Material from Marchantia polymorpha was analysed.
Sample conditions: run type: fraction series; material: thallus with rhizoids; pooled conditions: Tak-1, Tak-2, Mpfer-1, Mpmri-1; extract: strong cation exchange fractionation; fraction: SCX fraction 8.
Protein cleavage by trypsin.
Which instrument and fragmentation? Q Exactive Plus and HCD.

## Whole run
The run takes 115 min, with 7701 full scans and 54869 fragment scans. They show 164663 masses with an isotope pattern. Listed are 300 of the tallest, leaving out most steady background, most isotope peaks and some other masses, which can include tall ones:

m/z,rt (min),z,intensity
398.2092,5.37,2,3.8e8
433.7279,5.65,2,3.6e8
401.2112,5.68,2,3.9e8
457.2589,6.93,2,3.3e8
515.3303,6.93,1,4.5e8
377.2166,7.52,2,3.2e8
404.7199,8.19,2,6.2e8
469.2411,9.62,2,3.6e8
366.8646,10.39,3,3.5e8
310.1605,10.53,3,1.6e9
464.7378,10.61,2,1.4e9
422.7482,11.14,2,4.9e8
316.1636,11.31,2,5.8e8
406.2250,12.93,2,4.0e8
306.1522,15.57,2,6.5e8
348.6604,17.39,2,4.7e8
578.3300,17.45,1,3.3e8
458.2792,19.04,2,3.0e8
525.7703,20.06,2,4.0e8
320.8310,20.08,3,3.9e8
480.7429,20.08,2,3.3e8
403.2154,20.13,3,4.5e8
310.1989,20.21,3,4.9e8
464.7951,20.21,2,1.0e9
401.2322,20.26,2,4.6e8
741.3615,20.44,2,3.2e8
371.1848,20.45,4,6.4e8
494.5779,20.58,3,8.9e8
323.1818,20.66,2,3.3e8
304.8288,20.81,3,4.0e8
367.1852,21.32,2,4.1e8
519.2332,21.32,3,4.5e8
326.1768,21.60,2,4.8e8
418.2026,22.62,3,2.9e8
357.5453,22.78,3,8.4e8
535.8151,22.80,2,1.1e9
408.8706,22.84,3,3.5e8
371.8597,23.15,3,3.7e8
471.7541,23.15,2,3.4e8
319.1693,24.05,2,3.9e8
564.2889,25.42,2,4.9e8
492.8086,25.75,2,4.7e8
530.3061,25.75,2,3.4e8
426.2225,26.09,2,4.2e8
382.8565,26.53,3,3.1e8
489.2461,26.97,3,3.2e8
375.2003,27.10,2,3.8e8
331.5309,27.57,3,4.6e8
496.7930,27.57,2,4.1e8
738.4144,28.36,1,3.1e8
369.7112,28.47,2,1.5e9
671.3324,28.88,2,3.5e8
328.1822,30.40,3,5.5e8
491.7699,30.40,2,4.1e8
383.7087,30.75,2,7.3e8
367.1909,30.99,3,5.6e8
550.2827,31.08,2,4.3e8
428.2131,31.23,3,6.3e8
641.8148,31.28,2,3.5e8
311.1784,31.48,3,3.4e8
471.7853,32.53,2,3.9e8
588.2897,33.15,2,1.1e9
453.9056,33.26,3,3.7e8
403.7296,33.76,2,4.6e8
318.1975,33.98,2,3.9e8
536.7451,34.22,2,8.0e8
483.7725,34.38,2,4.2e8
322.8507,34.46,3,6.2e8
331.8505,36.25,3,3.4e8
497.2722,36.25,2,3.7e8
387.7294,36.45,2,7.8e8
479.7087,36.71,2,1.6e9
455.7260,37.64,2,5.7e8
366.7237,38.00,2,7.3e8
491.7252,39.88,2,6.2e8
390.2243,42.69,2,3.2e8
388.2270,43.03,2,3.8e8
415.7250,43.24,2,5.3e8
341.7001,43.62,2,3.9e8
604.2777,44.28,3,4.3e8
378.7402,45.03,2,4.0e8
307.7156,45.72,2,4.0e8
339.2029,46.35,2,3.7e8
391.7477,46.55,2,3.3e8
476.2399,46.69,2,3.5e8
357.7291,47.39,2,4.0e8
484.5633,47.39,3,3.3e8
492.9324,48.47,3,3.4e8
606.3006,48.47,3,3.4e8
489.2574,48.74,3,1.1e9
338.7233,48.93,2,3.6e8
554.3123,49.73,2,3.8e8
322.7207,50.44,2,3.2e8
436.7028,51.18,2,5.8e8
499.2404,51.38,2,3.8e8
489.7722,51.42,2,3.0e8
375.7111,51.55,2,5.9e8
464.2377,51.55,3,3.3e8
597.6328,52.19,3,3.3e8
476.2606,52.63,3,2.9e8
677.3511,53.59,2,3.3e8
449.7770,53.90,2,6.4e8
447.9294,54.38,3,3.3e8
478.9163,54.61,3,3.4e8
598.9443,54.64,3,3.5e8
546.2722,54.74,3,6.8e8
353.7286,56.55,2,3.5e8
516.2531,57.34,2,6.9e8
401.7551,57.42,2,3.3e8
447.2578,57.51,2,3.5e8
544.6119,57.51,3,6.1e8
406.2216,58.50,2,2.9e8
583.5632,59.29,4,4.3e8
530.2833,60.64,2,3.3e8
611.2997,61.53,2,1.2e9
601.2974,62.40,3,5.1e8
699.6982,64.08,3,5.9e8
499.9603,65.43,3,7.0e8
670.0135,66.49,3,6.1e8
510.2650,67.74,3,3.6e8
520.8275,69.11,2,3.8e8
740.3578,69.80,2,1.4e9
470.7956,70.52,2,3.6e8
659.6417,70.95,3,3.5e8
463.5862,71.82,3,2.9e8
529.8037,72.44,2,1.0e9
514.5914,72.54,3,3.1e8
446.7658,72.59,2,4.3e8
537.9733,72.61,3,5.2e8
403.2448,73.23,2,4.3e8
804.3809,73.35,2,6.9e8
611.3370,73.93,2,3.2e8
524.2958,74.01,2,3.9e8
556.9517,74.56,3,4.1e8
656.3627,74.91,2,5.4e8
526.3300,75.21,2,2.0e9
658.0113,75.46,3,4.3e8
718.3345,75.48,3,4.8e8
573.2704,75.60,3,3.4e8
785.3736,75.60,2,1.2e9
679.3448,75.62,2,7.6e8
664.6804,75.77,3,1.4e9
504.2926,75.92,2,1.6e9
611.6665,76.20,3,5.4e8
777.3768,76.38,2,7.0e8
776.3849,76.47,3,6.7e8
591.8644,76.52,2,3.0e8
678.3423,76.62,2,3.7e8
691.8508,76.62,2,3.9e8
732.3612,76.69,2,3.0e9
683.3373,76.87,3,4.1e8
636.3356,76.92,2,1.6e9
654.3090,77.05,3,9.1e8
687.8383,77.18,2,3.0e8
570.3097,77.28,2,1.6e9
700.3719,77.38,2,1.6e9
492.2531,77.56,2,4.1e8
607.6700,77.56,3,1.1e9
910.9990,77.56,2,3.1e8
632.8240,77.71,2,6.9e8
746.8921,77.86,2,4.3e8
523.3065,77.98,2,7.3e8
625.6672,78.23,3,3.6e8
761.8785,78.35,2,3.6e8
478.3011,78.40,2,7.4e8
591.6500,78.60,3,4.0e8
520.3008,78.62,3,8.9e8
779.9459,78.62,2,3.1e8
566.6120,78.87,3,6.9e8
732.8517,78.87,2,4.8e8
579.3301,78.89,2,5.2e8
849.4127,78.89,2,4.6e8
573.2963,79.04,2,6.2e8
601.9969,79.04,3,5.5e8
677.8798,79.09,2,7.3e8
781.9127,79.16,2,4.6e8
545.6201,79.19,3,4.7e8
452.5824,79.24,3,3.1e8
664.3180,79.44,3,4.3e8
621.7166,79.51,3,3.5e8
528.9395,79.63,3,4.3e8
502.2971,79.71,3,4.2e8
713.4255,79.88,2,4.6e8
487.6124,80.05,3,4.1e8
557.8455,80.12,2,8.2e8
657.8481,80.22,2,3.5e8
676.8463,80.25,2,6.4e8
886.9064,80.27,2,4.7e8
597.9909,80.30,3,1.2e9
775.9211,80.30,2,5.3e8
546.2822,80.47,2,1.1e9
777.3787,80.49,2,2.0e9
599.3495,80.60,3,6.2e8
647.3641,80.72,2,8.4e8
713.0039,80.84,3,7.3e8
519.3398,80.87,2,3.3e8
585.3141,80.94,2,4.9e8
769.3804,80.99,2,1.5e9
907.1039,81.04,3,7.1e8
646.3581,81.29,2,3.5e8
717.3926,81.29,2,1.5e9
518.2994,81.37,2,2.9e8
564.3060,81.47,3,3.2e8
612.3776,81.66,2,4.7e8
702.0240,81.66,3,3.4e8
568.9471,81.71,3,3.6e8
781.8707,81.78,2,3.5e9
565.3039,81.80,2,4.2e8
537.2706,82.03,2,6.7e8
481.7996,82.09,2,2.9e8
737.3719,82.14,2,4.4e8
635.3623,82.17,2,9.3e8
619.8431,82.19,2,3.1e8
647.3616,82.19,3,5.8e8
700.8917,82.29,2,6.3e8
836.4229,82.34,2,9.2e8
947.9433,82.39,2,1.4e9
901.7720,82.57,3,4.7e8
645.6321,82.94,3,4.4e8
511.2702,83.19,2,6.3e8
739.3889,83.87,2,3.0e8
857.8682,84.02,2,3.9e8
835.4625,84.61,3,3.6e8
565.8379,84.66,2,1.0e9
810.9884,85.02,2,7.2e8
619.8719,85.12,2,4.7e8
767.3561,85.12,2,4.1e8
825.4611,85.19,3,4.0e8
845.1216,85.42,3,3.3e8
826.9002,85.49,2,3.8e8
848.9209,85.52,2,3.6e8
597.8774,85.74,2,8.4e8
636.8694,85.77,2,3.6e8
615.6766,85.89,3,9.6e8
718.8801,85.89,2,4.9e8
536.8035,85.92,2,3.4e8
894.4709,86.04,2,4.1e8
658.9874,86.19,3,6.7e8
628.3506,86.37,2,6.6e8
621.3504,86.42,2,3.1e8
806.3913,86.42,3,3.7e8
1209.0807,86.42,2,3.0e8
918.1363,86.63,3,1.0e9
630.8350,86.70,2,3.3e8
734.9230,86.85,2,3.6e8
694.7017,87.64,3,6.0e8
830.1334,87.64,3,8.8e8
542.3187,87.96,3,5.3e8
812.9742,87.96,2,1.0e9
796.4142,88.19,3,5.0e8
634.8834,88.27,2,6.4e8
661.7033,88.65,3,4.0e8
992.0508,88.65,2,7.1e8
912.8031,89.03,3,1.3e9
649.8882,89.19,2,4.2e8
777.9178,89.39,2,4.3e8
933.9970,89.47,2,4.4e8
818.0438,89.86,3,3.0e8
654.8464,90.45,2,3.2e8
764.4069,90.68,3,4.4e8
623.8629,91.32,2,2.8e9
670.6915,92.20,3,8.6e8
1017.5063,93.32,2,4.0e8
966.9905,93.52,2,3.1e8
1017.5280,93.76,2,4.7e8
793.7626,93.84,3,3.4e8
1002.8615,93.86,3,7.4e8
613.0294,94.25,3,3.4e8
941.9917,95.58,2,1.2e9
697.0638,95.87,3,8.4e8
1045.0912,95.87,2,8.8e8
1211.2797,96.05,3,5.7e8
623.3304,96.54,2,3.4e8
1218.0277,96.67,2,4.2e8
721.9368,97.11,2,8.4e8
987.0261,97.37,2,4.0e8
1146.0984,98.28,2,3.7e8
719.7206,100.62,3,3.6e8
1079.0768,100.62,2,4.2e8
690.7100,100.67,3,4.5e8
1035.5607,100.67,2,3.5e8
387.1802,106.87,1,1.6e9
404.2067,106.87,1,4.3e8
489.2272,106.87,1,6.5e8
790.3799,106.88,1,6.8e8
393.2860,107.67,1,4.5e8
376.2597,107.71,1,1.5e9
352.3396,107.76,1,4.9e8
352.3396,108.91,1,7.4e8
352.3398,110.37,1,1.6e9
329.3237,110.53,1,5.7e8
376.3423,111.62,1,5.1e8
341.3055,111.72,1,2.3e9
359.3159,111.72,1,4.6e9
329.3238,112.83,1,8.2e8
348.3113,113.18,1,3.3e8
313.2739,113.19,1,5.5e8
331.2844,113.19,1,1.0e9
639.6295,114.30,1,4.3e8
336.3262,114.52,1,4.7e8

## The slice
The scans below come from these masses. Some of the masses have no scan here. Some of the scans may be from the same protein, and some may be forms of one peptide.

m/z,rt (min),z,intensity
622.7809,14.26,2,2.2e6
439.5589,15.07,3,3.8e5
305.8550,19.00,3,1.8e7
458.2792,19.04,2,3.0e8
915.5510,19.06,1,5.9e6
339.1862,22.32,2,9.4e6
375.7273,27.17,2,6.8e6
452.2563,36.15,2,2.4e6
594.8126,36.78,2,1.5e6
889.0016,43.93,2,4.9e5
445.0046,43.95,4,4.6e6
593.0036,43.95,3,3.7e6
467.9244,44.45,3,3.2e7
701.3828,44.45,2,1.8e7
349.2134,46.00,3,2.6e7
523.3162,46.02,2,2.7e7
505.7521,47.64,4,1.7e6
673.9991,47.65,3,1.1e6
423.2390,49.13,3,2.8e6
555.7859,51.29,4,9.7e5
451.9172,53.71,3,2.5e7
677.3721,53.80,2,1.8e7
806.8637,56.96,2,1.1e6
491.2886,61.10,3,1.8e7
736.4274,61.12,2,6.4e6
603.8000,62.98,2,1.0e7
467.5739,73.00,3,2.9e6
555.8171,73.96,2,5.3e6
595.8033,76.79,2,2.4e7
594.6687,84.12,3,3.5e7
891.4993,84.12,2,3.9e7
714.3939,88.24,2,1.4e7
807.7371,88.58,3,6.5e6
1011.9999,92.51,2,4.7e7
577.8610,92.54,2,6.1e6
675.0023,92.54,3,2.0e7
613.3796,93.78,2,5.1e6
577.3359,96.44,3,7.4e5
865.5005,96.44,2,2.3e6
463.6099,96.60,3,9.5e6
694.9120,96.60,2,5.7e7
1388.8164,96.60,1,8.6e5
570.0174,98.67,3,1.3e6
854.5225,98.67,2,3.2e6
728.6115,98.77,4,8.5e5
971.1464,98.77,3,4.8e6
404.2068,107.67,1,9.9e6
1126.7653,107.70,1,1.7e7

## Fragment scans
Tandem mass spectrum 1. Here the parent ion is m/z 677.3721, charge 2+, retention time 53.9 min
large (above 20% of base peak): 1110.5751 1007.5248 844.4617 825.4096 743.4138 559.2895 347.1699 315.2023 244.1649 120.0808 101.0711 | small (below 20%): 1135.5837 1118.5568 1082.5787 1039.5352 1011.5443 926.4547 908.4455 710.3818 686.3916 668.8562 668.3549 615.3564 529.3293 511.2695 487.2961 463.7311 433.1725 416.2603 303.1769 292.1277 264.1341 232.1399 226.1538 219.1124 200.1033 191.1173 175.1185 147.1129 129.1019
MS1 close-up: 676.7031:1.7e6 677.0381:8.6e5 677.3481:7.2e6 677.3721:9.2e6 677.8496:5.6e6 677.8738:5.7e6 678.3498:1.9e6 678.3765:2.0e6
Interpreted peaks:
ion	m/z
y1	147.1129
y2	244.1649
y3	315.2023
y5	529.3293
b6	710.3818
b7	825.4096
b8	926.4547
b8++	463.7311
b9	1039.5352
b10	1110.5751
y1-H2O	129.1019
y2-H2O	226.1538
b8-H2O	908.4455
b9-H2O++	511.2695
a9	1011.5443
a10	1082.5787
precursor-NH3++	668.8562
Call: RLPEVDDTIAPK
How sure: confident, 99%
From: peptidylprolyl isomerase (AXG93_1468s1000, A0A176W5K0)
Apparently also in the isolation window: FAQYTGAQAIAGR (2+, m/z 677.35): y1 175.1185, b2 219.1124, y2 232.1399, y3 303.1769, b3 347.1699, y4 416.2603, y5 487.2961, y6 615.3564, y7 686.3916, y8 743.4138, y9 844.4617, y10 1007.5248, y11 1135.5837

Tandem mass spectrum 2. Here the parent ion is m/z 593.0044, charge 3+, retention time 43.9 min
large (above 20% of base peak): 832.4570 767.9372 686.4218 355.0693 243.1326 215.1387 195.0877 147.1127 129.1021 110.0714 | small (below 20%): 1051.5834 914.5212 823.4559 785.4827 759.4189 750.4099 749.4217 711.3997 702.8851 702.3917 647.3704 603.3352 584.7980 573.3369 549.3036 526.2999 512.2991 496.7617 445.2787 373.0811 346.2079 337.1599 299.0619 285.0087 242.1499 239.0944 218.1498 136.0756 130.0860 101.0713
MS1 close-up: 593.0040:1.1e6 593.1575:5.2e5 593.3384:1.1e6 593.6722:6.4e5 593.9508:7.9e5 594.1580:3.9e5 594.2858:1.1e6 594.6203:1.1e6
Interpreted peaks:
ion	m/z
y1	147.1127
y2	218.1498
y3	346.2079
y4	445.2787
y5	573.3369
y6	686.4218
y7	785.4827
y8	914.5212
y9	1051.5834
y9++	526.2999
y11++	647.3704
y12++	711.3997
y13++	767.9372
y14++	832.4570
b2	243.1326
b8++	496.7617
y1-H2O	129.1021
y1-NH3	130.0860
y12-H2O++	702.3917
y12-NH3++	702.8851
y13-NH3++	759.4189
y14-H2O++	823.4559
a2	215.1387
int(LQ)	242.1499
imm(Q)	101.0713
imm(H)	110.0714
Call: IELQNKHEVIQVQAK
How sure: confident, 99%
From: peptidylprolyl isomerase (AXG93_1468s1000, A0A176W5K0)

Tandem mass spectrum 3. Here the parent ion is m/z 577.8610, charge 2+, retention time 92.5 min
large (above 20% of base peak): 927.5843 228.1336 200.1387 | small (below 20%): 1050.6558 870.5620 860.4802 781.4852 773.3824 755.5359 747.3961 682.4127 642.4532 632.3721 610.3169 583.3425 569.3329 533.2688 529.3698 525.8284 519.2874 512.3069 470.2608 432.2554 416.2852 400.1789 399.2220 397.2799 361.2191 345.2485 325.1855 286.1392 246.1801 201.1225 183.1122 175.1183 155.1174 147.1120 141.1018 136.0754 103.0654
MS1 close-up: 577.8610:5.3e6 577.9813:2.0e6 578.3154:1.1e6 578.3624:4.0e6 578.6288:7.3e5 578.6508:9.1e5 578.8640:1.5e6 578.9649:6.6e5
Interpreted peaks:
ion	m/z
y1	147.1120
y2	246.1801
y3	345.2485
y4	416.2852
y5	529.3698
y6	642.4532
y7	755.5359
y8	870.5620
y9	927.5843
b2	228.1336
b4	400.1789
a2	200.1387
int(IGD)	286.1392
int(IIAV)	397.2799
int(IGDI)	399.2220
Call: NIGDIIIAVVK
How sure: confident, 99%
From: Large ribosomal subunit protein uL14c (rpl14, P06381)

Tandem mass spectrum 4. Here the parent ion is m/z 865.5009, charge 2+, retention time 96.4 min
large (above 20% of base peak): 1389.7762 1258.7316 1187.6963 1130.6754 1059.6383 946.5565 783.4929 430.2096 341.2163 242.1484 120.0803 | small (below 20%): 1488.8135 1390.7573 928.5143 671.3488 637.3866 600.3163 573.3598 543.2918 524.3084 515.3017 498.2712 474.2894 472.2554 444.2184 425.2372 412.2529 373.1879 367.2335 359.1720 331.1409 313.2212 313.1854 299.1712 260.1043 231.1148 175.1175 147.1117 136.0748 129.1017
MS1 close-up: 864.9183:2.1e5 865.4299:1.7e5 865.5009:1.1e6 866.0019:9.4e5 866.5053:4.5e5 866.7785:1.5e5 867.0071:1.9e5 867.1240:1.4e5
Interpreted peaks:
ion	m/z
y1	147.1117
y4	474.2894
y5	573.3598
y7	783.4929
y8	946.5565
y9	1059.6383
y10	1130.6754
y11	1187.6963
y12	1258.7316
y13	1389.7762
b3	242.1484
b4	341.2163
b5	472.2554
b6	543.2918
b7	600.3163
b8	671.3488
y1-H2O	129.1017
a4	313.2212
a6	515.3017
int(VM)	231.1148
int(MAG)	260.1043
int(AGAI)	313.1854
int(MAGA)	331.1409
int(VMAG)	359.1720
int(PIVD)	425.2372
int(PIVDV)	524.3084
int(PIVDVL)	637.3866
imm(Y)	136.0748
Call: GAIVMAGAIYPIVDVLK
How sure: confident, 99%
From: RING-type E3 ubiquitin transferase (AXG93_3352s1000, A0A176VB93)

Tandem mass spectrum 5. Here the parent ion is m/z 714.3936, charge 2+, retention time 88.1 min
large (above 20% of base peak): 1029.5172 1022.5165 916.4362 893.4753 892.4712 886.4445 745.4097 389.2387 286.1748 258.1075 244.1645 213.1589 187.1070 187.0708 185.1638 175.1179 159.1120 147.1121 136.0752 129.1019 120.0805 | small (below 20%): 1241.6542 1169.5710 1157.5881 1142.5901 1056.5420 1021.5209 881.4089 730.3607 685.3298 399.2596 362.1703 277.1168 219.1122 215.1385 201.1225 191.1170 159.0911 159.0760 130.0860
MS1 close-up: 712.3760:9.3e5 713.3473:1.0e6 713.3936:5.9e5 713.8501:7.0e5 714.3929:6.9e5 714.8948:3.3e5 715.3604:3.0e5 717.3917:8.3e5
Interpreted peaks:
ion	m/z
y1	147.1121
y2	244.1645
y6	730.3607
y7	916.4362
y8	1029.5172
y9	1142.5901
b2	187.1070
b3	286.1748
b4	399.2596
y1-H2O	129.1019
y1-NH3	130.0860
a2	159.1120
imm(W)	159.0911
Call: SVVLLWEDEIPK
How sure: confident, 99%
From: Condensin complex subunit 1 C-terminal domain-containing protein (AXG93_4876s1080, A0A176WCA8)

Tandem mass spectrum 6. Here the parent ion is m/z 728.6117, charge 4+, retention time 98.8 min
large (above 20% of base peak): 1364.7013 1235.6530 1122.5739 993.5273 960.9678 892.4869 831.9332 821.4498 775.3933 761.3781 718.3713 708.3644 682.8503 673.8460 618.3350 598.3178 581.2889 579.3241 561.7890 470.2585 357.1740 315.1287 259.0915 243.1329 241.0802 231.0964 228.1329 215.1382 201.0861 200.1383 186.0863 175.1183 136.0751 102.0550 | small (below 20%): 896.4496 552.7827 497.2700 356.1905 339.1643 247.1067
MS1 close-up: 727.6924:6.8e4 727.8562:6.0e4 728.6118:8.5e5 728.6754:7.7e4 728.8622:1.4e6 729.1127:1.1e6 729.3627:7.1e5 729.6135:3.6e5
Interpreted peaks:
ion	m/z
y1	175.1183
y4	579.3241
y5	708.3644
y6	821.4498
y7	892.4869
y8	993.5273
y8++	497.2700
y9	1122.5739
y9++	561.7890
y10	1235.6530
y10++	618.3350
y11	1364.7013
y11++	682.8503
y12++	718.3713
y13++	775.3933
y14++	831.9332
y15++	896.4496
y16++	960.9678
b2	243.1329
b3	357.1740
b4	470.2585
b5	598.3178
b6	761.3781
y9-H2O++	552.7827
y11-H2O++	673.8460
b3-H2O	339.1643
b5-NH3	581.2889
a2	215.1382
int(NA)	186.0863
int(NL-CO)	200.1383
int(AE)	201.0861
int(NL)	228.1329
int(TE)	231.0964
int(EE-H2O)	241.0802
int(EE)	259.0915
int(NAE)	315.1287
int(NLQ)	356.1905
imm(E)	102.0550
imm(Y)	136.0751
Call: LENLQYTEEELNAEIETAIEEFKR
How sure: confident, 99%
From: peptidylprolyl isomerase (AXG93_1468s1000, A0A176W5K0)

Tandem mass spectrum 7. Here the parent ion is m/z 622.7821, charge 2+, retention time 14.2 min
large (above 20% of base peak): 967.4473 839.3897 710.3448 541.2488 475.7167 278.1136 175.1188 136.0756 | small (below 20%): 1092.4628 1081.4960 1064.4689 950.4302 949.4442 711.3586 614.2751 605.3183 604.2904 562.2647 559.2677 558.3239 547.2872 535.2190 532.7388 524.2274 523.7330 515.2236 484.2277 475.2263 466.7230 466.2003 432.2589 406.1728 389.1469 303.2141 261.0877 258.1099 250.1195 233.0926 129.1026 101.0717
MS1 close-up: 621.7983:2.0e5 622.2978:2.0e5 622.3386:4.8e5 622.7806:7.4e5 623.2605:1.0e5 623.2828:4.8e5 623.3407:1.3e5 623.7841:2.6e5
Interpreted peaks:
ion	m/z
y1	175.1188
y2	303.2141
y3	432.2589
y4	547.2872
y5	710.3448
y6	839.3897
y7	967.4473
y7++	484.2277
y8	1081.4960
y8++	541.2488
b2	278.1136
b3	406.1728
b4	535.2190
y7-H2O	949.4442
y7-NH3	950.4302
y7-H2O++	475.2263
y7-NH3++	475.7167
y8-NH3	1064.4689
y8-NH3++	532.7388
b2-NH3	261.0877
b3-NH3	389.1469
a2	250.1195
int(QE)	258.1099
imm(Q)	101.0717
imm(Y)	136.0756
Call: YNQEYDEKR
How sure: confident, 99%
From: peptidylprolyl isomerase (AXG93_1468s1000, A0A176W5K0)

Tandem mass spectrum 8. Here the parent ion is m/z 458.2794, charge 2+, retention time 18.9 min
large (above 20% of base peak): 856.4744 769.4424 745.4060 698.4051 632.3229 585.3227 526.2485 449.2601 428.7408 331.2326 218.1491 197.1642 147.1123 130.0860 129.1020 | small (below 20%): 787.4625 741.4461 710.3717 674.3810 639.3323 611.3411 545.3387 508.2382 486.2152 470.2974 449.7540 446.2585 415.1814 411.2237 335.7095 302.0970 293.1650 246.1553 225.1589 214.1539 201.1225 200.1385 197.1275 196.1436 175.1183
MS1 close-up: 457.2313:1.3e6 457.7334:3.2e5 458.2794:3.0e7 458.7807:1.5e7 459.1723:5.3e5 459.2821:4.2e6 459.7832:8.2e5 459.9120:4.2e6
Interpreted peaks:
ion	m/z
y1	147.1123
y2	218.1491
y3	331.2326
y4	446.2585
b4	470.2974
b5	585.3227
b5++	293.1650
b6	698.4051
b7	769.4424
y1-H2O	129.1020
y1-NH3	130.0860
y2-H2O	200.1385
y2-NH3	201.1225
b2-NH3	225.1589
a7	741.4461
Call: KLN(+0.98)LDIAK
How sure: probable, 95%
From: RING-type E3 ubiquitin transferase (AXG93_3352s1000, A0A176VB93)

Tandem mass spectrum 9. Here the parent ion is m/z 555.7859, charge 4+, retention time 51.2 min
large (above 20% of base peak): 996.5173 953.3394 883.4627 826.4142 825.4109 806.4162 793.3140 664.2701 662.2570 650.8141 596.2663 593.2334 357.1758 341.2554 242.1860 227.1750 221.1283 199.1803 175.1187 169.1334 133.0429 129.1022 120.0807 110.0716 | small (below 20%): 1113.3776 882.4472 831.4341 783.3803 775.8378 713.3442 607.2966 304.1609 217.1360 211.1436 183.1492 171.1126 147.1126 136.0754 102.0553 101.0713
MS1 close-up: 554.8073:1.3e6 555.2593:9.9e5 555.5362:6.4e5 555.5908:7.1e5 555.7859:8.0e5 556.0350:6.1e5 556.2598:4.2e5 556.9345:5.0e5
Interpreted peaks:
ion	m/z
y1	175.1187
y7	831.4341
y11++	607.2966
y12++	650.8141
b2	227.1750
b8	806.4162
a2	199.1803
int(DQL)	357.1758
imm(Q)	101.0713
imm(H)	110.0716
Call: LIHAGADQLSGSTHSQVDLNR at M+1
How sure: probable, 90%
From: Glutamyl-tRNA(Gln) amidotransferase subunit B, chloroplastic/mitochondrial (GATB, A0A176WMY5)

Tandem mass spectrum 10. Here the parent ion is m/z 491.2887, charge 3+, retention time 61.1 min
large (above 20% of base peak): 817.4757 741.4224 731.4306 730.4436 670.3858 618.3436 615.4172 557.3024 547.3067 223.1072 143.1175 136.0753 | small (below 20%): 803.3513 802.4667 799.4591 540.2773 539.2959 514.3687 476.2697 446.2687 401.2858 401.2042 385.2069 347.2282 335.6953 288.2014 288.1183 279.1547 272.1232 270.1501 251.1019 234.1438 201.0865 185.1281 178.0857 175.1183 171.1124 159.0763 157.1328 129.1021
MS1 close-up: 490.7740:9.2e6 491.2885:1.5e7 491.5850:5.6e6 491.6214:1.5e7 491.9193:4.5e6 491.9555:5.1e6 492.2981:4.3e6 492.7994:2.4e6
Interpreted peaks:
ion	m/z
y2	234.1438
y3	347.2282
y4	476.2697
y5	547.3067
y6	618.3436
y7	731.4306
y8	802.4667
b5	557.3024
b5++	279.1547
b6	670.3858
b6++	335.6953
b7	741.4224
y1-H2O	129.1021
b5-H2O	539.2959
b5-NH3	540.2773
b5-H2O++	270.1501
int(LA-CO)	157.1328
int(LA)	185.1281
int(AE)	201.0865
int(AAE)	272.1232
int(IAAE)	385.2069
int(AELS)	401.2042
Call: KQATQLAIAAELSK
How sure: confident, 99%
From: peptidylprolyl isomerase (AXG93_1468s1000, A0A176W5K0)

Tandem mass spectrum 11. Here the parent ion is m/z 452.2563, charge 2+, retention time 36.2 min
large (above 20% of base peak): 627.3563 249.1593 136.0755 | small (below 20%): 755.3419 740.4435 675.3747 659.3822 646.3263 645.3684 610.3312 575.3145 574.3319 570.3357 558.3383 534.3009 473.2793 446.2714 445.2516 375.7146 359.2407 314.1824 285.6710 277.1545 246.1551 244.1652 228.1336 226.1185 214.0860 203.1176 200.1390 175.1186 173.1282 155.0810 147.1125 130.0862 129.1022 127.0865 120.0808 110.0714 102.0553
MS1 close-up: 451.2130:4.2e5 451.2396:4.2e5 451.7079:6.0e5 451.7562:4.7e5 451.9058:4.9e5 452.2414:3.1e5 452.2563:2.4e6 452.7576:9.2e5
Interpreted peaks:
ion	m/z
y1	175.1186
y4	473.2793
y5	570.3357
y5++	285.6710
y6	627.3563
y6++	314.1824
y7	740.4435
b2	277.1545
y6-NH3	610.3312
a2	249.1593
int(GP-CO)	127.0865
int(GP)	155.0810
int(QV-CO)	200.1390
int(GPA)	226.1185
int(QV)	228.1336
imm(Y)	136.0755
Call: YIGPAQVR
How sure: confident, 99%
From: peptidylprolyl isomerase (AXG93_1468s1000, A0A176W5K0)

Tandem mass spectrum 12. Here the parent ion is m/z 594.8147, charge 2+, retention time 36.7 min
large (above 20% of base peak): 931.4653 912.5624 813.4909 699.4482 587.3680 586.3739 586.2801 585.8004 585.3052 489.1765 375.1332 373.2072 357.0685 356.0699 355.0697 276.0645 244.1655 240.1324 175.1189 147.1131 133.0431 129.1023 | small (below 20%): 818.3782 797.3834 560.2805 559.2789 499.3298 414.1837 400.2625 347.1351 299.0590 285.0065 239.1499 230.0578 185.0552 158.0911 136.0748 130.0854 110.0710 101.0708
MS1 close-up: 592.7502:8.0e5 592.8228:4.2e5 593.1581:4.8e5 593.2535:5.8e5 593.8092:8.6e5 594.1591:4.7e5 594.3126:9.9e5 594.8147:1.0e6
Interpreted peaks:
ion	m/z
y1	147.1131
y2	244.1655
y3	400.2625
y4	499.3298
y5	586.3739
y6	699.4482
y7	813.4909
y8	912.5624
b2	276.0645
b3	375.1332
b4	489.1765
y1-H2O	129.1023
y1-NH3	130.0854
a1	133.0431
a3	347.1351
precursor-H2O++	585.3052
precursor-NH3++	585.8004
Call: C(+57.02)DVNISVRPK at M+1
How sure: confident, 99%
From: Glutamyl-tRNA(Gln) amidotransferase subunit B, chloroplastic/mitochondrial (GATB, A0A176WMY5)

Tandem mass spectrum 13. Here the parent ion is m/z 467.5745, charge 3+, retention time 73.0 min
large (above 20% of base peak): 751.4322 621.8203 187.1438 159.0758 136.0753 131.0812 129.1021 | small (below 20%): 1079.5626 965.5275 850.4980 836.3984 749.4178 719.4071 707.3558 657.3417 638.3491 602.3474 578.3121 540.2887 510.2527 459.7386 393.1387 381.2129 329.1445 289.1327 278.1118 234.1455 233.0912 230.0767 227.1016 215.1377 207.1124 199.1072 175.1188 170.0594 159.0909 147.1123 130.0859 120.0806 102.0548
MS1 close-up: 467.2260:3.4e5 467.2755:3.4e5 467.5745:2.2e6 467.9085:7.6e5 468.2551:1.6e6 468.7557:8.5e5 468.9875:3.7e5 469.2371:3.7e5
Interpreted peaks:
ion	m/z
y1	147.1123
y2	234.1455
y3	381.2129
y4	510.2527
y5	638.3491
y6	751.4322
y7	850.4980
y8	965.5275
y9	1079.5626
y9++	540.2887
y10++	621.8203
y11++	657.3417
b2	159.0758
y1-H2O	129.1021
y1-NH3	130.0859
a2	131.0812
int(ND)	230.0767
int(YN)	278.1118
int(NDV)	329.1445
int(YND)	393.1387
imm(E)	102.0548
imm(F)	120.0806
imm(Y)	136.0753
Call: SAYNDVIKEFSK
How sure: confident, 99%
From: peptidylprolyl isomerase (AXG93_1468s1000, A0A176W5K0)

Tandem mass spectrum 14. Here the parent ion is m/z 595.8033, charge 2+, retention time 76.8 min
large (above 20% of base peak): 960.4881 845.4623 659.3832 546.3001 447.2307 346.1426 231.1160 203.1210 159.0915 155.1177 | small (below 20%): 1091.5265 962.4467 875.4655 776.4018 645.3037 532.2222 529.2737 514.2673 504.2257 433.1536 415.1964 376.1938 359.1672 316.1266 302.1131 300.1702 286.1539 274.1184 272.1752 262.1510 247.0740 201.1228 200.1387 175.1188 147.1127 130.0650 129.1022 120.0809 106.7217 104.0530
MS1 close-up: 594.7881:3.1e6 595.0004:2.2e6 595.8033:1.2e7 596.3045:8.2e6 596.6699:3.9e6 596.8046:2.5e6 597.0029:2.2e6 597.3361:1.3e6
Interpreted peaks:
ion	m/z
y1	175.1188
y2	262.1510
y3	376.1938
y4	447.2307
y5	546.3001
y6	659.3832
y7	845.4623
y8	960.4881
y9	1091.5265
b2	231.1160
b3	346.1426
b4	532.2222
b5	645.3037
y3-NH3	359.1672
y5-NH3	529.2737
a2	203.1210
a4	504.2257
int(MD)	247.0740
int(WL-CO)	272.1752
int(DW-CO)	274.1184
int(WL)	300.1702
int(DW)	302.1131
int(DWL)	415.1964
int(MDW)	433.1536
int(DWLV)	514.2673
imm(M)	104.0530
imm(W)	159.0915
Call: VMDWLVANSR
How sure: confident, 99%
From: peptidylprolyl isomerase (AXG93_1468s1000, A0A176W5K0)

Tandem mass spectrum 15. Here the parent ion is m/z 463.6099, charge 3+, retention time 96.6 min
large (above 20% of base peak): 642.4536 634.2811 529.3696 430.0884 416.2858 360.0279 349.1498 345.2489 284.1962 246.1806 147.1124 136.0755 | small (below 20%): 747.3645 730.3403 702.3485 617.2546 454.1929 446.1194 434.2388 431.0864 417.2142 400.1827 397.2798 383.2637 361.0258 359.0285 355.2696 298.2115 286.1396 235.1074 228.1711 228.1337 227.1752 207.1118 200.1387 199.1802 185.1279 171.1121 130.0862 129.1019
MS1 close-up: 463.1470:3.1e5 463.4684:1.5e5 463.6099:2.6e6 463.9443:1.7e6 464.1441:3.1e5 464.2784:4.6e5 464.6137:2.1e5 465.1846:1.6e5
Compared with scan 3, this peptide measures about 234.10 Da heavier. Recurring here: scan 3's y1, y2, y3, y4, y5 and y6. Shifted by that mass: scan 3's b4 to 634.2811 (b6 here).
Interpreted peaks:
ion	m/z
y1	147.1124
y2	246.1806
y3	345.2489
y4	416.2858
y5	529.3696
y6	642.4536
b2	235.1074
b3	349.1498
b6	634.2811
b7	747.3645
y1-H2O	129.1019
y1-NH3	130.0862
y2-H2O	228.1711
b6-NH3	617.2546
b7-NH3	730.3403
a2	207.1118
int(IG)	171.1121
int(IA)	185.1279
int(II-CO)	199.1802
int(NI-CO)	200.1387
int(II)	227.1752
int(NI)	228.1337
int(IAV)	284.1962
int(IGD)	286.1396
int(IIA)	298.2115
int(IAVV)	383.2637
int(IIAV)	397.2798
int(NIGD)	400.1827
imm(Y)	136.0755
Call: YANIGDIIIAVVK
How sure: confident, 99%
From: Large ribosomal subunit protein uL14c (rpl14, P06381)

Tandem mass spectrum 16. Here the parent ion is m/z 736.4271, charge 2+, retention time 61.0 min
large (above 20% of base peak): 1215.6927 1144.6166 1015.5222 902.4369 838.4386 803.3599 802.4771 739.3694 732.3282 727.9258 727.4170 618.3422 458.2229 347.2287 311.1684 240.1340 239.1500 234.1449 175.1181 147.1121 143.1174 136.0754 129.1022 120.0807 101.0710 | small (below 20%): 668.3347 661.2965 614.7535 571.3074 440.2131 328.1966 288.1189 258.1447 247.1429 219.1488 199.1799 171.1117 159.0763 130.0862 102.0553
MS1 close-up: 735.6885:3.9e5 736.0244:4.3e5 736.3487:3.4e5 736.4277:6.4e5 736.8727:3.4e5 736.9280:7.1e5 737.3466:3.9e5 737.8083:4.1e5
The same neutral mass as scan 10, in a different charge state and at about the same time. The peaks in common include scan 10's y2, y3, y6 and y8.
Interpreted peaks:
ion	m/z
y1	147.1121
y2	234.1449
y3	347.2287
y6	618.3422
y8	802.4771
y12	1215.6927
b3	328.1966
y1-H2O	129.1022
y1-NH3	130.0862
b2-H2O	239.1500
b2-NH3	240.1340
b3-NH3	311.1684
precursor-H2O++	727.4170
precursor-NH3++	727.9258
imm(Q)	101.0710
imm(E)	102.0553
Call: KQATQLAIAAELSK
How sure: confident, 99%
From: peptidylprolyl isomerase (AXG93_1468s1000, A0A176W5K0)

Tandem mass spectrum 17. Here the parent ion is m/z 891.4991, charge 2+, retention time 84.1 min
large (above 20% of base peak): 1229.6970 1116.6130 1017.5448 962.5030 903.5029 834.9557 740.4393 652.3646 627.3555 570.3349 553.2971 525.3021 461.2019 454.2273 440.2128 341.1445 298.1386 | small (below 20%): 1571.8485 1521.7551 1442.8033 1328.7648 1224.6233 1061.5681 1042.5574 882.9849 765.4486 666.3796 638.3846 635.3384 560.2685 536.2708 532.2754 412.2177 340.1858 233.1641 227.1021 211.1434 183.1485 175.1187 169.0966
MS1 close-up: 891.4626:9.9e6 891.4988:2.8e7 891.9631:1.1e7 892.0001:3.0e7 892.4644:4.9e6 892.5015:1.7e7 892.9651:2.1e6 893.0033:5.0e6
Compared with scan 11, the neutral mass is about 878.49 Da heavier. The peaks in common include that scan's y1, y5, y6 and y7.
Interpreted peaks:
ion	m/z
y1	175.1187
y5	570.3349
y6	627.3555
y7	740.4393
y8	903.5029
y9	1017.5448
y10	1116.6130
y11	1229.6970
y12	1328.7648
y13	1442.8033
y14	1571.8485
y15++	834.9557
b2	211.1434
b3	340.1858
b4	454.2273
b5	553.2971
b6	666.3796
b7	765.4486
b9	1042.5574
b5-NH3	536.2708
a2	183.1485
a5	525.3021
a6	638.3846
precursor-NH3++	882.9849
int(PA)	169.0966
int(PE)	227.1021
int(PEN)	341.1445
int(PENV)	440.2128
int(PENVLV)	652.3646
Call: IPENVLVNYIGPAQVR
How sure: confident, 99%
From: peptidylprolyl isomerase (AXG93_1468s1000, A0A176W5K0)

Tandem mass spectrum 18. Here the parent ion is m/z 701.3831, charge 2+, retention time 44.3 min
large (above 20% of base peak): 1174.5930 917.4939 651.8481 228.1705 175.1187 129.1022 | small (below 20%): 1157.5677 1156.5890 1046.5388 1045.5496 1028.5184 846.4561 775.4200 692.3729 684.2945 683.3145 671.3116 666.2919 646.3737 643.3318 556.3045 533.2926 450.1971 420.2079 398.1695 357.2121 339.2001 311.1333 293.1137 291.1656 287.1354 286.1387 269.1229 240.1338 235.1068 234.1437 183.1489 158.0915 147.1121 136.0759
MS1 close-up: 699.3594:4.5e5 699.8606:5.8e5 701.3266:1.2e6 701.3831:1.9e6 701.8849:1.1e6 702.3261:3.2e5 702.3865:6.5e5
Interpreted peaks:
ion	m/z
y1	147.1121
y2	234.1437
y3	291.1656
y4	420.2079
y5	533.2926
y6	646.3737
y7	775.4200
y8	846.4561
y9	917.4939
y10	1045.5496
y11	1174.5930
y12++	651.8481
b2	228.1705
b3	357.2121
b5	556.3045
y1-H2O	129.1022
y10-NH3	1028.5184
y11-H2O	1156.5890
y11-NH3	1157.5677
y12-NH3++	643.3318
b3-H2O	339.2001
precursor-H2O++	692.3729
Call: VKEQAAELLEGSK
How sure: confident, 99%
From: peptidylprolyl isomerase (AXG93_1468s1000, A0A176W5K0)

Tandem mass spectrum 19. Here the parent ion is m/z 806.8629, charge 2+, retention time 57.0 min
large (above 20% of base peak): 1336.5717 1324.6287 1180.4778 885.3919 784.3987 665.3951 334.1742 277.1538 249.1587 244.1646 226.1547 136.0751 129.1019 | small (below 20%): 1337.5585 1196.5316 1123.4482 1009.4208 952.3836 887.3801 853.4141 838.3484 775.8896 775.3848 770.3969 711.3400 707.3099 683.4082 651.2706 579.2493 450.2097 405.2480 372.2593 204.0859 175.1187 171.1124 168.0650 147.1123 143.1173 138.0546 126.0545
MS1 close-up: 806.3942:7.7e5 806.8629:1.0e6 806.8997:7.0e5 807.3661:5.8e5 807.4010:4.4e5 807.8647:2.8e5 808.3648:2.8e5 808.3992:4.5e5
Interpreted peaks:
ion	m/z
y1	175.1187
y4	450.2097
y5	579.2493
y6	707.3099
y7	838.3484
y8	952.3836
y9	1009.4208
y10	1123.4482
y11	1180.4778
y13	1336.5717
b2	277.1538
b3	334.1742
b8	775.3848
a2	249.1587
imm(Y)	136.0751
Call: YLGVGNGNMQEGSMR
How sure: confident, 99%
From: Glutamyl-tRNA(Gln) amidotransferase subunit B, chloroplastic/mitochondrial (GATB, A0A176WMY5)

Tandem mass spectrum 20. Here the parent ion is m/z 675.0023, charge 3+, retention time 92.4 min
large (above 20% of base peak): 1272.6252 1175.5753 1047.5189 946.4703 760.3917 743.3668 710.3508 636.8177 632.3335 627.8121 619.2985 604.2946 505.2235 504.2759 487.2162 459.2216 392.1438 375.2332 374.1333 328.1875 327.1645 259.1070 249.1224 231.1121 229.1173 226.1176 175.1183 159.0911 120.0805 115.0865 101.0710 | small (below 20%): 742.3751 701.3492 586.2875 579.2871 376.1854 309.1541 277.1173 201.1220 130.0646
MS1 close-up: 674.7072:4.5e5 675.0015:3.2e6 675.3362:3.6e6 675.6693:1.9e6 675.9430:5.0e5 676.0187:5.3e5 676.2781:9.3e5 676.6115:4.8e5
Interpreted peaks:
ion	m/z
y1	175.1183
y3	375.2332
y4	504.2759
y5	632.3335
y6	760.3917
y7	946.4703
y8	1047.5189
y9	1175.5753
y10	1272.6252
y10++	636.8177
y11++	710.3508
b2	277.1173
b3	392.1438
b4	505.2235
b5	604.2946
y6-H2O	742.3751
y6-NH3	743.3668
y9-H2O++	579.2871
y10-H2O++	627.8121
y11-H2O++	701.3492
b2-H2O	259.1070
b3-H2O	374.1333
b4-H2O	487.2162
b5-H2O	586.2875
a2	249.1224
int(SL)	201.1220
int(PQ)	226.1176
int(DL)	229.1173
int(PQT-H2O)	309.1541
int(PQT)	327.1645
int(DLV)	328.1875
int(FDL)	376.1854
imm(Q)	101.0710
imm(F)	120.0805
imm(W)	159.0911
Call: EFDLVFPQTWQQESLR
How sure: confident, 99%
From: peptidylprolyl isomerase (AXG93_1468s1000, A0A176W5K0)

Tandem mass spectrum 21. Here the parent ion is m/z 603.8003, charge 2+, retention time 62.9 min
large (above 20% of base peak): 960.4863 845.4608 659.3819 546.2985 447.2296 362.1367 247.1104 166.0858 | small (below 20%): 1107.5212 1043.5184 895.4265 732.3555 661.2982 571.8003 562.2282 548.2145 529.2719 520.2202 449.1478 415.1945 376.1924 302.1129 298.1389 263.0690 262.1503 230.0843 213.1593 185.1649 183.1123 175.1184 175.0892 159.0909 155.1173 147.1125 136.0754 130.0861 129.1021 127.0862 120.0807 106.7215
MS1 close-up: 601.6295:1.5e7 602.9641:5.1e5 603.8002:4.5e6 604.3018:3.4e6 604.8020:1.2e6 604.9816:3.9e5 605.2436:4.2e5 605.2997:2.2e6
Against scan 14, this peptide measures about 15.99 Da heavier. Shared peaks include that scan's y1, y2, y3, y4, y5, y6, y7 and y8. Moved by the same mass: scan 14's b2 to 247.1104, b3 to 362.1367, b4 to 548.2145, b5 to 661.2982, y9 to 1107.5212.
Interpreted peaks:
ion	m/z
y1	175.1184
y2	262.1503
y3	376.1924
y4	447.2296
y5	546.2985
y6	659.3819
y7	845.4608
y8	960.4863
y9	1107.5212
b2	247.1104
b3	362.1367
b4	548.2145
b5	661.2982
y5-NH3	529.2719
y9-CH4SO	1043.5184
b2-CH4SO	183.1123
b3-CH4SO	298.1389
a4	520.2202
precursor-CH4SO++	571.8003
int(LV-CO)	185.1649
int(LV)	213.1593
int(M(+15.99)D)	263.0690
int(DW)	302.1129
int(DWL)	415.1945
int(M(+15.99)DW)	449.1478
int(M(+15.99)DWL)	562.2282
imm(W)	159.0909
Call: VM(+15.99)DWLVANSR
How sure: confident, 99%
From: peptidylprolyl isomerase (AXG93_1468s1000, A0A176W5K0)

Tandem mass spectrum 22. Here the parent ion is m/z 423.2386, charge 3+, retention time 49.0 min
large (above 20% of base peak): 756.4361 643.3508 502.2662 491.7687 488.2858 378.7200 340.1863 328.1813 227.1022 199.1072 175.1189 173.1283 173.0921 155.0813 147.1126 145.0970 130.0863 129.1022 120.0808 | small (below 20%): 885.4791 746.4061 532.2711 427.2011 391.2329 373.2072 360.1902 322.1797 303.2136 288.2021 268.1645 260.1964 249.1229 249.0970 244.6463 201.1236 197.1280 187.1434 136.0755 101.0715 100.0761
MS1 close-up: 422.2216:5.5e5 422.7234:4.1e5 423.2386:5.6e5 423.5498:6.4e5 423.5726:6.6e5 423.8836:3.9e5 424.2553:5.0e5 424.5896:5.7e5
Interpreted peaks:
ion	m/z
y1	175.1189
y2	303.2136
y5	643.3508
y5++	322.1797
y6	756.4361
y6++	378.7200
y7	885.4791
y8++	491.7687
y8+++	328.1813
b2	173.0921
b2-H2O	155.0813
b3-H2O	268.1645
a2	145.0970
int(LPE)	340.1863
Call: ATLPELPNEKR
How sure: confident, 99%
From: Glutamyl-tRNA(Gln) amidotransferase subunit B, chloroplastic/mitochondrial (GATB, A0A176WMY5)

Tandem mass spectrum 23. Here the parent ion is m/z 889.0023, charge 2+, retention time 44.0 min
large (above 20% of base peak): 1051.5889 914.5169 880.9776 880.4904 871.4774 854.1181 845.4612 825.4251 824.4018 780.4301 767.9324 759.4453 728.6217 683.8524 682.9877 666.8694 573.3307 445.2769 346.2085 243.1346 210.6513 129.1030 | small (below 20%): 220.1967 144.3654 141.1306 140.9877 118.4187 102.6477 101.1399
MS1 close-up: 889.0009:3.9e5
Same neutral mass as scan 2, in a different charge state and at about the same time. Recurring here: that scan's b2, y3, y4, y5, y8, y9 and y13++.
Interpreted peaks:
ion	m/z
y3	346.2085
y4	445.2769
y5	573.3307
y8	914.5169
y9	1051.5889
y13++	767.9324
b2	243.1346
b11++	666.8694
b13++	780.4301
y1-H2O	129.1030
b7-H2O	845.4612
precursor-NH3++	880.4904
Call: IELQNKHEVIQVQAK
How sure: confident, 99%
From: peptidylprolyl isomerase (AXG93_1468s1000, A0A176W5K0)

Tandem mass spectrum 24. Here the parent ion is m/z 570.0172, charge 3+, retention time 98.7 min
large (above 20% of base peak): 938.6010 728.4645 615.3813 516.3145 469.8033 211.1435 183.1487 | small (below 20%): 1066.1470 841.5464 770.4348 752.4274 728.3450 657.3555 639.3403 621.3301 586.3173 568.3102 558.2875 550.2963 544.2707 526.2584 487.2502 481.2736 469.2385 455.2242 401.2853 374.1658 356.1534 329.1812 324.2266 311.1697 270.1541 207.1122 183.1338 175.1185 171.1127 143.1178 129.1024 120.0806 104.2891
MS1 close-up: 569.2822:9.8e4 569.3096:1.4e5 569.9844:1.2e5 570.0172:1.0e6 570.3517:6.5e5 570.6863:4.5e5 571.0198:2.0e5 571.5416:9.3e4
Interpreted peaks:
ion	m/z
y1	175.1185
y3	401.2853
y4	516.3145
y5	615.3813
y6	728.4645
y7	841.5464
y8	938.6010
y8++	469.8033
b2	171.1127
b7	586.3173
b8	657.3555
b9	770.4348
b6-H2O	481.2736
b7-H2O	568.3102
b8-H2O	639.3403
b9-H2O	752.4274
a2	143.1178
int(IP-CO)	183.1487
int(IP)	211.1435
int(IPI)	324.2266
int(AIGS)	329.1812
Call: VAIGSASAIPILVDLIR
How sure: confident, 99%
From: RING-type E3 ubiquitin transferase (AXG93_3352s1000, A0A176VB93)

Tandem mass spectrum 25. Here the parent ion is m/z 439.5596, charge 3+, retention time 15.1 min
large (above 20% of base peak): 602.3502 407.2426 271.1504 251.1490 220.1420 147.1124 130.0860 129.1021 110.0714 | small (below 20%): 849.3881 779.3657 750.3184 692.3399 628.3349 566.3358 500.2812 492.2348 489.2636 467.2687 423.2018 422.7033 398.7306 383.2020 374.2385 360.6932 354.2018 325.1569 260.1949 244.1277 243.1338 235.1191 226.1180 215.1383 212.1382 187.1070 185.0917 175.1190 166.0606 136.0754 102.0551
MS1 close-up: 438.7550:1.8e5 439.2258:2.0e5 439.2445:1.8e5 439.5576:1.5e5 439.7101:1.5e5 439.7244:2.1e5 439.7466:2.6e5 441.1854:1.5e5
Interpreted peaks:
ion	m/z
y1	147.1124
y7	750.3184
y8	849.3881
b2	271.1504
b4	467.2687
b5	566.3358
y1-H2O	129.1021
y1-NH3	130.0860
y2-NH3	244.1277
imm(E)	102.0551
Call: RNPVVGEDTSNK at M+1
How sure: probable, 90%
From: Uncharacterized protein (Mp_1g02700, A0AAF6AKT8)

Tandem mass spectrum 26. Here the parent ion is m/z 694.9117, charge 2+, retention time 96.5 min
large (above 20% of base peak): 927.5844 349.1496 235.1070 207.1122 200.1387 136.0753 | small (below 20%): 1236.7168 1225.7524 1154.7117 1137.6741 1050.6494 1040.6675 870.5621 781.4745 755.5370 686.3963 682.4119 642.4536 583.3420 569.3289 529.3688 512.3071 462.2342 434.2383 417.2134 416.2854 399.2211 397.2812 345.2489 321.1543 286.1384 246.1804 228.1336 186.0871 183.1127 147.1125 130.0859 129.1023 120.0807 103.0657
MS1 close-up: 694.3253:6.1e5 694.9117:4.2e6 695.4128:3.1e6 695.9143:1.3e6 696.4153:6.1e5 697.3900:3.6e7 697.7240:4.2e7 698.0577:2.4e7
Same neutral mass as scan 15, at another charge and at about the same time. Recurring here: that scan's b2, b3, y1, y2, y3, y4, y5 and y6.
Interpreted peaks:
ion	m/z
y1	147.1125
y2	246.1804
y3	345.2489
y4	416.2854
y5	529.3688
y6	642.4536
y7	755.5370
y8	870.5621
y9	927.5844
y10	1040.6675
y11	1154.7117
y12	1225.7524
b2	235.1070
b3	349.1496
b4	462.2342
y1-H2O	129.1023
y1-NH3	130.0859
y11-NH3	1137.6741
a2	207.1122
a3	321.1543
a4	434.2383
precursor-NH3++	686.3963
int(AN)	186.0871
int(NI-CO)	200.1387
int(NI)	228.1336
int(IGD)	286.1384
int(IIAV)	397.2812
int(IGDI)	399.2211
imm(Y)	136.0753
Call: YANIGDIIIAVVK
How sure: confident, 99%
From: Large ribosomal subunit protein uL14c (rpl14, P06381)

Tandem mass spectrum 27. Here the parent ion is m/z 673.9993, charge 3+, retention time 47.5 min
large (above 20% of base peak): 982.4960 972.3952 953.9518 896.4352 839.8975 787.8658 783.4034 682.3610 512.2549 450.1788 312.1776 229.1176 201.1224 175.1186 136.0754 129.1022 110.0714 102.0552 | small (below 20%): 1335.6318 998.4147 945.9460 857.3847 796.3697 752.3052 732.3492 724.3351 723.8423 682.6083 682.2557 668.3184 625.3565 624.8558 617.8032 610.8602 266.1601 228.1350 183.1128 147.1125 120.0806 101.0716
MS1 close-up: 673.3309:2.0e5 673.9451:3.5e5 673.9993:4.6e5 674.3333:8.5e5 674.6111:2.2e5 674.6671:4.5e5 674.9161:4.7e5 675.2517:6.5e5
Interpreted peaks:
ion	m/z
y1	175.1186
y2	312.1776
y4	512.2549
y6	682.3610
y7	783.4034
y9	982.4960
y11++	617.8032
y12	1335.6318
y12++	668.3184
y13++	732.3492
y14++	796.3697
y15++	839.8975
y16++	896.4352
y17++	953.9518
b2	229.1176
y13-NH3++	723.8423
y14-NH3++	787.8658
a2	201.1224
imm(Q)	101.0716
imm(E)	102.0552
imm(H)	110.0714
Call: IDLSQQTHDQATGIAEHR
How sure: confident, 99%
From: Uncharacterized protein (Mp_1g02700, A0AAF6AKT8)

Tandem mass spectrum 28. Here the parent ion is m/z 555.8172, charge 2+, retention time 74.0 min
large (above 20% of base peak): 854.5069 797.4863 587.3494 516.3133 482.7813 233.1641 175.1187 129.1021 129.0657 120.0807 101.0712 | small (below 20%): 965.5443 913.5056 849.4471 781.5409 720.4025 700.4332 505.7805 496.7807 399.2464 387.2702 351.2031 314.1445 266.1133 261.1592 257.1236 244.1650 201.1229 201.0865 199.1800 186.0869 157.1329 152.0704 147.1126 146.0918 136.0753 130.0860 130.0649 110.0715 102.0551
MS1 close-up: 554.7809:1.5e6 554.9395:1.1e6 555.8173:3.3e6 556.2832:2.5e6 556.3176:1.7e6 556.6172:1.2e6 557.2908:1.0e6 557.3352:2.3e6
Interpreted peaks:
ion	m/z
y1	175.1187
y3	387.2702
y4	516.3133
y5	587.3494
y6	700.4332
y7	797.4863
y7++	399.2464
y8	854.5069
b2	129.0657
b3	257.1236
b4	314.1445
y9-NH3	965.5443
y9-H2O++	482.7813
a2	101.0712
int(QG)	186.0869
int(AE)	201.0865
imm(E)	102.0551
Call: GAQGPLAELVR
How sure: confident, 99%
From: RING-type E3 ubiquitin transferase (AXG93_3352s1000, A0A176VB93)

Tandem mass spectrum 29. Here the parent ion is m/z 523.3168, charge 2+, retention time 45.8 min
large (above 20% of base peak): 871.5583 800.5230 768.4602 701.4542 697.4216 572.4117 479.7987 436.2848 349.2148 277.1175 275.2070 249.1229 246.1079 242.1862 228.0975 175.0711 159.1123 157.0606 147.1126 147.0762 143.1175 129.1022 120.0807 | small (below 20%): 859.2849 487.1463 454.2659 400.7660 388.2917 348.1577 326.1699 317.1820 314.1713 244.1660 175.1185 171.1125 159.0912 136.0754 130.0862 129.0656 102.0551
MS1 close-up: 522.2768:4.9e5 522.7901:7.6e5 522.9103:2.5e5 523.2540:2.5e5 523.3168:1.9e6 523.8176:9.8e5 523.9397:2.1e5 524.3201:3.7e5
Interpreted peaks:
ion	m/z
y1	147.1126
y2	275.2070
y3	388.2917
y5	572.4117
y6	701.4542
y7	800.5230
y7++	400.7660
y8	871.5583
y8++	436.2848
y9++	479.7987
b2	175.0711
b3	246.1079
y1-H2O	129.1022
y1-NH3	130.0862
b2-H2O	157.0606
b3-H2O	228.0975
a2	147.0762
int(AV-CO)	143.1175
int(AV)	171.1125
int(LK)	242.1862
int(EAI)	314.1713
imm(E)	102.0551
Call: SSAVEAILKK
How sure: confident, 99%
From: peptidylprolyl isomerase (AXG93_1468s1000, A0A176W5K0)

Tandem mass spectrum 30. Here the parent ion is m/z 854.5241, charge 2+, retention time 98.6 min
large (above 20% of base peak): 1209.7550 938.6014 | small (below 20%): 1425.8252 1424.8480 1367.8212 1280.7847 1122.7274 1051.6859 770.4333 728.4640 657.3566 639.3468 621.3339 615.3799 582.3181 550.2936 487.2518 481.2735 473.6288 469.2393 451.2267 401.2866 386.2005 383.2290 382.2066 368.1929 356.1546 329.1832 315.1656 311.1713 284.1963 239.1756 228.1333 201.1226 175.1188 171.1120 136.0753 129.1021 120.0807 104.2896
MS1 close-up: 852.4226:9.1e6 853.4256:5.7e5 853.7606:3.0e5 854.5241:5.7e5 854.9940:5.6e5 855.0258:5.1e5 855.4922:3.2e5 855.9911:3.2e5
Same neutral mass as scan 24, in a different charge state and at about the same time. Recurring here: that scan's b2, b8, b9, y1, y3, y5, y6 and y8.
Interpreted peaks:
ion	m/z
y1	175.1188
y3	401.2866
y5	615.3799
y6	728.4640
y8	938.6014
y9	1051.6859
y10	1122.7274
y11	1209.7550
y12	1280.7847
y13	1367.8212
y14	1424.8480
b2	171.1120
b3	284.1963
b8	657.3566
b9	770.4333
b6-H2O	481.2735
b8-H2O	639.3468
int(AIGS)	329.1832
Call: VAIGSASAIPILVDLIR
How sure: confident, 99%
From: RING-type E3 ubiquitin transferase (AXG93_3352s1000, A0A176VB93)

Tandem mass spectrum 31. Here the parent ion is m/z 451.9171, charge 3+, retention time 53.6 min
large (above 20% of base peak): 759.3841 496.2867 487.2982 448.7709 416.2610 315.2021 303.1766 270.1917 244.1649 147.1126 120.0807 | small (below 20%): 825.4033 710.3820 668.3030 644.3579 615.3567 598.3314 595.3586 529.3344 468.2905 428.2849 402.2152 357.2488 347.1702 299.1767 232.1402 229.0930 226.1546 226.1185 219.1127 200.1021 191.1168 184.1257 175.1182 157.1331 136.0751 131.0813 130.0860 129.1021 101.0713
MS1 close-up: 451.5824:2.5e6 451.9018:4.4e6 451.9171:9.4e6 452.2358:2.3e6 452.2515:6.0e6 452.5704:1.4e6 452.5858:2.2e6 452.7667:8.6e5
The same neutral mass as scan 1, at another charge and at about the same time. The peaks in common include that scan's b6, b7, y1, y2, y3 and y5.
Interpreted peaks:
ion	m/z
y1	147.1126
y2	244.1649
y3	315.2021
y4	428.2849
y5	529.3344
y6	644.3579
y7	759.3841
b2	270.1917
b3++	184.1257
b4	496.2867
b5	595.3586
b6	710.3820
b7	825.4033
y1-H2O	129.1021
y1-NH3	130.0860
y2-H2O	226.1546
b3-H2O++	175.1182
a4	468.2905
Call: RLPEVDDTIAPK
How sure: confident, 99%
From: peptidylprolyl isomerase (AXG93_1468s1000, A0A176W5K0)

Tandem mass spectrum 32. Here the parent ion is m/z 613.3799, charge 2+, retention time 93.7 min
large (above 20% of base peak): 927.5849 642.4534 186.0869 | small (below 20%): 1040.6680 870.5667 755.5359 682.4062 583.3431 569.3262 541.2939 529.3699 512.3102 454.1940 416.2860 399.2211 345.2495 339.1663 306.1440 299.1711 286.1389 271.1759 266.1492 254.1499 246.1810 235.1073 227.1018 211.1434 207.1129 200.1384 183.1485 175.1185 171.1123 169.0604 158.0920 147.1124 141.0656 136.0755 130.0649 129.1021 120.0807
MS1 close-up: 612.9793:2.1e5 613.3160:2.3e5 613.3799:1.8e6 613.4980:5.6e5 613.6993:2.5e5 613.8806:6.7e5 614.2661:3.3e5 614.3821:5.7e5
Against scan 3, this peptide measures about 71.04 Da heavier. Shared peaks include scan 3's y2, y3, y4, y5, y6, y7, y8 and y9. Moved by the same mass: that scan's b2 to 299.1711 (b3 here).
Interpreted peaks:
ion	m/z
y1	147.1124
y2	246.1810
y3	345.2495
y4	416.2860
y5	529.3699
y6	642.4534
y7	755.5359
y8	870.5667
y9	927.5849
y10	1040.6680
b2	186.0869
b3	299.1711
y1-H2O	129.1021
b2-NH3	169.0604
b4-NH3	339.1663
b5-NH3	454.1940
a2	158.0920
a3	271.1759
int(IG)	171.1123
int(IGD)	286.1389
int(IGDI)	399.2211
Call: ANIGDIIIAVVK
How sure: confident, 99%
From: Large ribosomal subunit protein uL14c (rpl14, P06381)

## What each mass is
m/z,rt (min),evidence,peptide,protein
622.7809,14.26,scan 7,YNQEYDEKR,peptidylprolyl isomerase (A0A176W5K0)
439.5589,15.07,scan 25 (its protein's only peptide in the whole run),RNPVVGEDTSNK at M+1,Uncharacterized protein (A0AAF6AKT8) (rests on one peptide)
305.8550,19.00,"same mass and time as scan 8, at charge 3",KLN(+0.98)LDIAK,RING-type E3 ubiquitin transferase (A0A176VB93)
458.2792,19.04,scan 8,KLN(+0.98)LDIAK,RING-type E3 ubiquitin transferase (A0A176VB93)
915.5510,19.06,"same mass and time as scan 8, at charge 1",KLN(+0.98)LDIAK,RING-type E3 ubiquitin transferase (A0A176VB93)
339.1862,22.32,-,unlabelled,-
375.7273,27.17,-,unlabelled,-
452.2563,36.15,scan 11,YIGPAQVR,peptidylprolyl isomerase (A0A176W5K0)
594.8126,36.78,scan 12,C(+57.02)DVNISVRPK at M+1,GATB
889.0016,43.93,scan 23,IELQNKHEVIQVQAK,peptidylprolyl isomerase (A0A176W5K0)
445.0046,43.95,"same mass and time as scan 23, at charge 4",IELQNKHEVIQVQAK,peptidylprolyl isomerase (A0A176W5K0)
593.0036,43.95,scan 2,IELQNKHEVIQVQAK,peptidylprolyl isomerase (A0A176W5K0)
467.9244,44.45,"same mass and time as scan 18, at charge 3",VKEQAAELLEGSK,peptidylprolyl isomerase (A0A176W5K0)
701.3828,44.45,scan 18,VKEQAAELLEGSK,peptidylprolyl isomerase (A0A176W5K0)
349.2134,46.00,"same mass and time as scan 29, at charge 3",SSAVEAILKK,peptidylprolyl isomerase (A0A176W5K0)
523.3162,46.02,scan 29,SSAVEAILKK,peptidylprolyl isomerase (A0A176W5K0)
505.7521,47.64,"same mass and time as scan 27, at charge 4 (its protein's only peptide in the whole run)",IDLSQQTHDQATGIAEHR,Uncharacterized protein (A0AAF6AKT8) (rests on one peptide)
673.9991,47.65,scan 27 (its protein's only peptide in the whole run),IDLSQQTHDQATGIAEHR,Uncharacterized protein (A0AAF6AKT8) (rests on one peptide)
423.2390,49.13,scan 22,ATLPELPNEKR,GATB
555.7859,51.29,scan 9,LIHAGADQLSGSTHSQVDLNR at M+1,GATB
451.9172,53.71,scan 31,RLPEVDDTIAPK,peptidylprolyl isomerase (A0A176W5K0)
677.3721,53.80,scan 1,RLPEVDDTIAPK,peptidylprolyl isomerase (A0A176W5K0)
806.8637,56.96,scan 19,YLGVGNGNMQEGSMR,GATB
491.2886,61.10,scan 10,KQATQLAIAAELSK,peptidylprolyl isomerase (A0A176W5K0)
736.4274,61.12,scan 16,KQATQLAIAAELSK,peptidylprolyl isomerase (A0A176W5K0)
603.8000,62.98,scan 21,VM(+15.99)DWLVANSR,peptidylprolyl isomerase (A0A176W5K0)
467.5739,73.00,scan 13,SAYNDVIKEFSK,peptidylprolyl isomerase (A0A176W5K0)
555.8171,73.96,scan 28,GAQGPLAELVR,RING-type E3 ubiquitin transferase (A0A176VB93)
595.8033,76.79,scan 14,VMDWLVANSR,peptidylprolyl isomerase (A0A176W5K0)
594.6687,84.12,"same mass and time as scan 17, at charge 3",IPENVLVNYIGPAQVR,peptidylprolyl isomerase (A0A176W5K0)
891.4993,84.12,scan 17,IPENVLVNYIGPAQVR,peptidylprolyl isomerase (A0A176W5K0)
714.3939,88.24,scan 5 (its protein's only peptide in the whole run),SVVLLWEDEIPK,Condensin complex subunit 1 C-terminal domain-containing protein (A0A176WCA8) (rests on one peptide)
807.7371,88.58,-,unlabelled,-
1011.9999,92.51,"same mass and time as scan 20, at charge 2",EFDLVFPQTWQQESLR,peptidylprolyl isomerase (A0A176W5K0)
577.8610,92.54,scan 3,NIGDIIIAVVK,rpl14
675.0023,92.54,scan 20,EFDLVFPQTWQQESLR,peptidylprolyl isomerase (A0A176W5K0)
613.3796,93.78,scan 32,ANIGDIIIAVVK,rpl14
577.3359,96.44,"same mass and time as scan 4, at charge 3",GAIVMAGAIYPIVDVLK,RING-type E3 ubiquitin transferase (A0A176VB93)
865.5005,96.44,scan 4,GAIVMAGAIYPIVDVLK,RING-type E3 ubiquitin transferase (A0A176VB93)
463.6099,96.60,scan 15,YANIGDIIIAVVK,rpl14
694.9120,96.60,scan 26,YANIGDIIIAVVK,rpl14
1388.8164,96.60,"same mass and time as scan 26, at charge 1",YANIGDIIIAVVK,rpl14
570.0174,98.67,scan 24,VAIGSASAIPILVDLIR,RING-type E3 ubiquitin transferase (A0A176VB93)
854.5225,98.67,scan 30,VAIGSASAIPILVDLIR,RING-type E3 ubiquitin transferase (A0A176VB93)
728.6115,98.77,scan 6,LENLQYTEEELNAEIETAIEEFKR,peptidylprolyl isomerase (A0A176W5K0)
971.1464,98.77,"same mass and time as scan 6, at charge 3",LENLQYTEEELNAEIETAIEEFKR,peptidylprolyl isomerase (A0A176W5K0)
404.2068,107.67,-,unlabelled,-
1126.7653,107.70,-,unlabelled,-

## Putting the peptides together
- Scans 1, 2, 6, 7, 10, 11, 13, 14, 16, 17, 18, 20, 21, 23, 29 and 31: 12 peptides of peptidylprolyl isomerase (AXG93_1468s1000, A0A176W5K0). These scans cover residues 119-130, 143-168, 335-350, 367-378, 391-419 and 492-547 of its 557 residues.
- Scans 3, 15, 26 and 32: 3 peptides of Large ribosomal subunit protein uL14c (rpl14, P06381). These scans cover residues 32-44 of its 122 residues.
- Scans 4, 8, 24, 28 and 30: 4 peptides of RING-type E3 ubiquitin transferase (AXG93_3352s1000, A0A176VB93). These scans cover residues 446-462, 569-585, 617-627 and 646-653 of its 656 residues.
- Scans 9, 12, 19 and 22: 4 peptides of Glutamyl-tRNA(Gln) amidotransferase subunit B, chloroplastic/mitochondrial (GATB, A0A176WMY5). These scans cover residues 234-254, 287-311 and 403-413 of its 586 residues.
- Scans 25 and 27: 2 peptides of Uncharacterized protein (Mp_1g02700, A0AAF6AKT8). These scans cover residues 1507-1524 and 2408-2419 of its 3727 residues.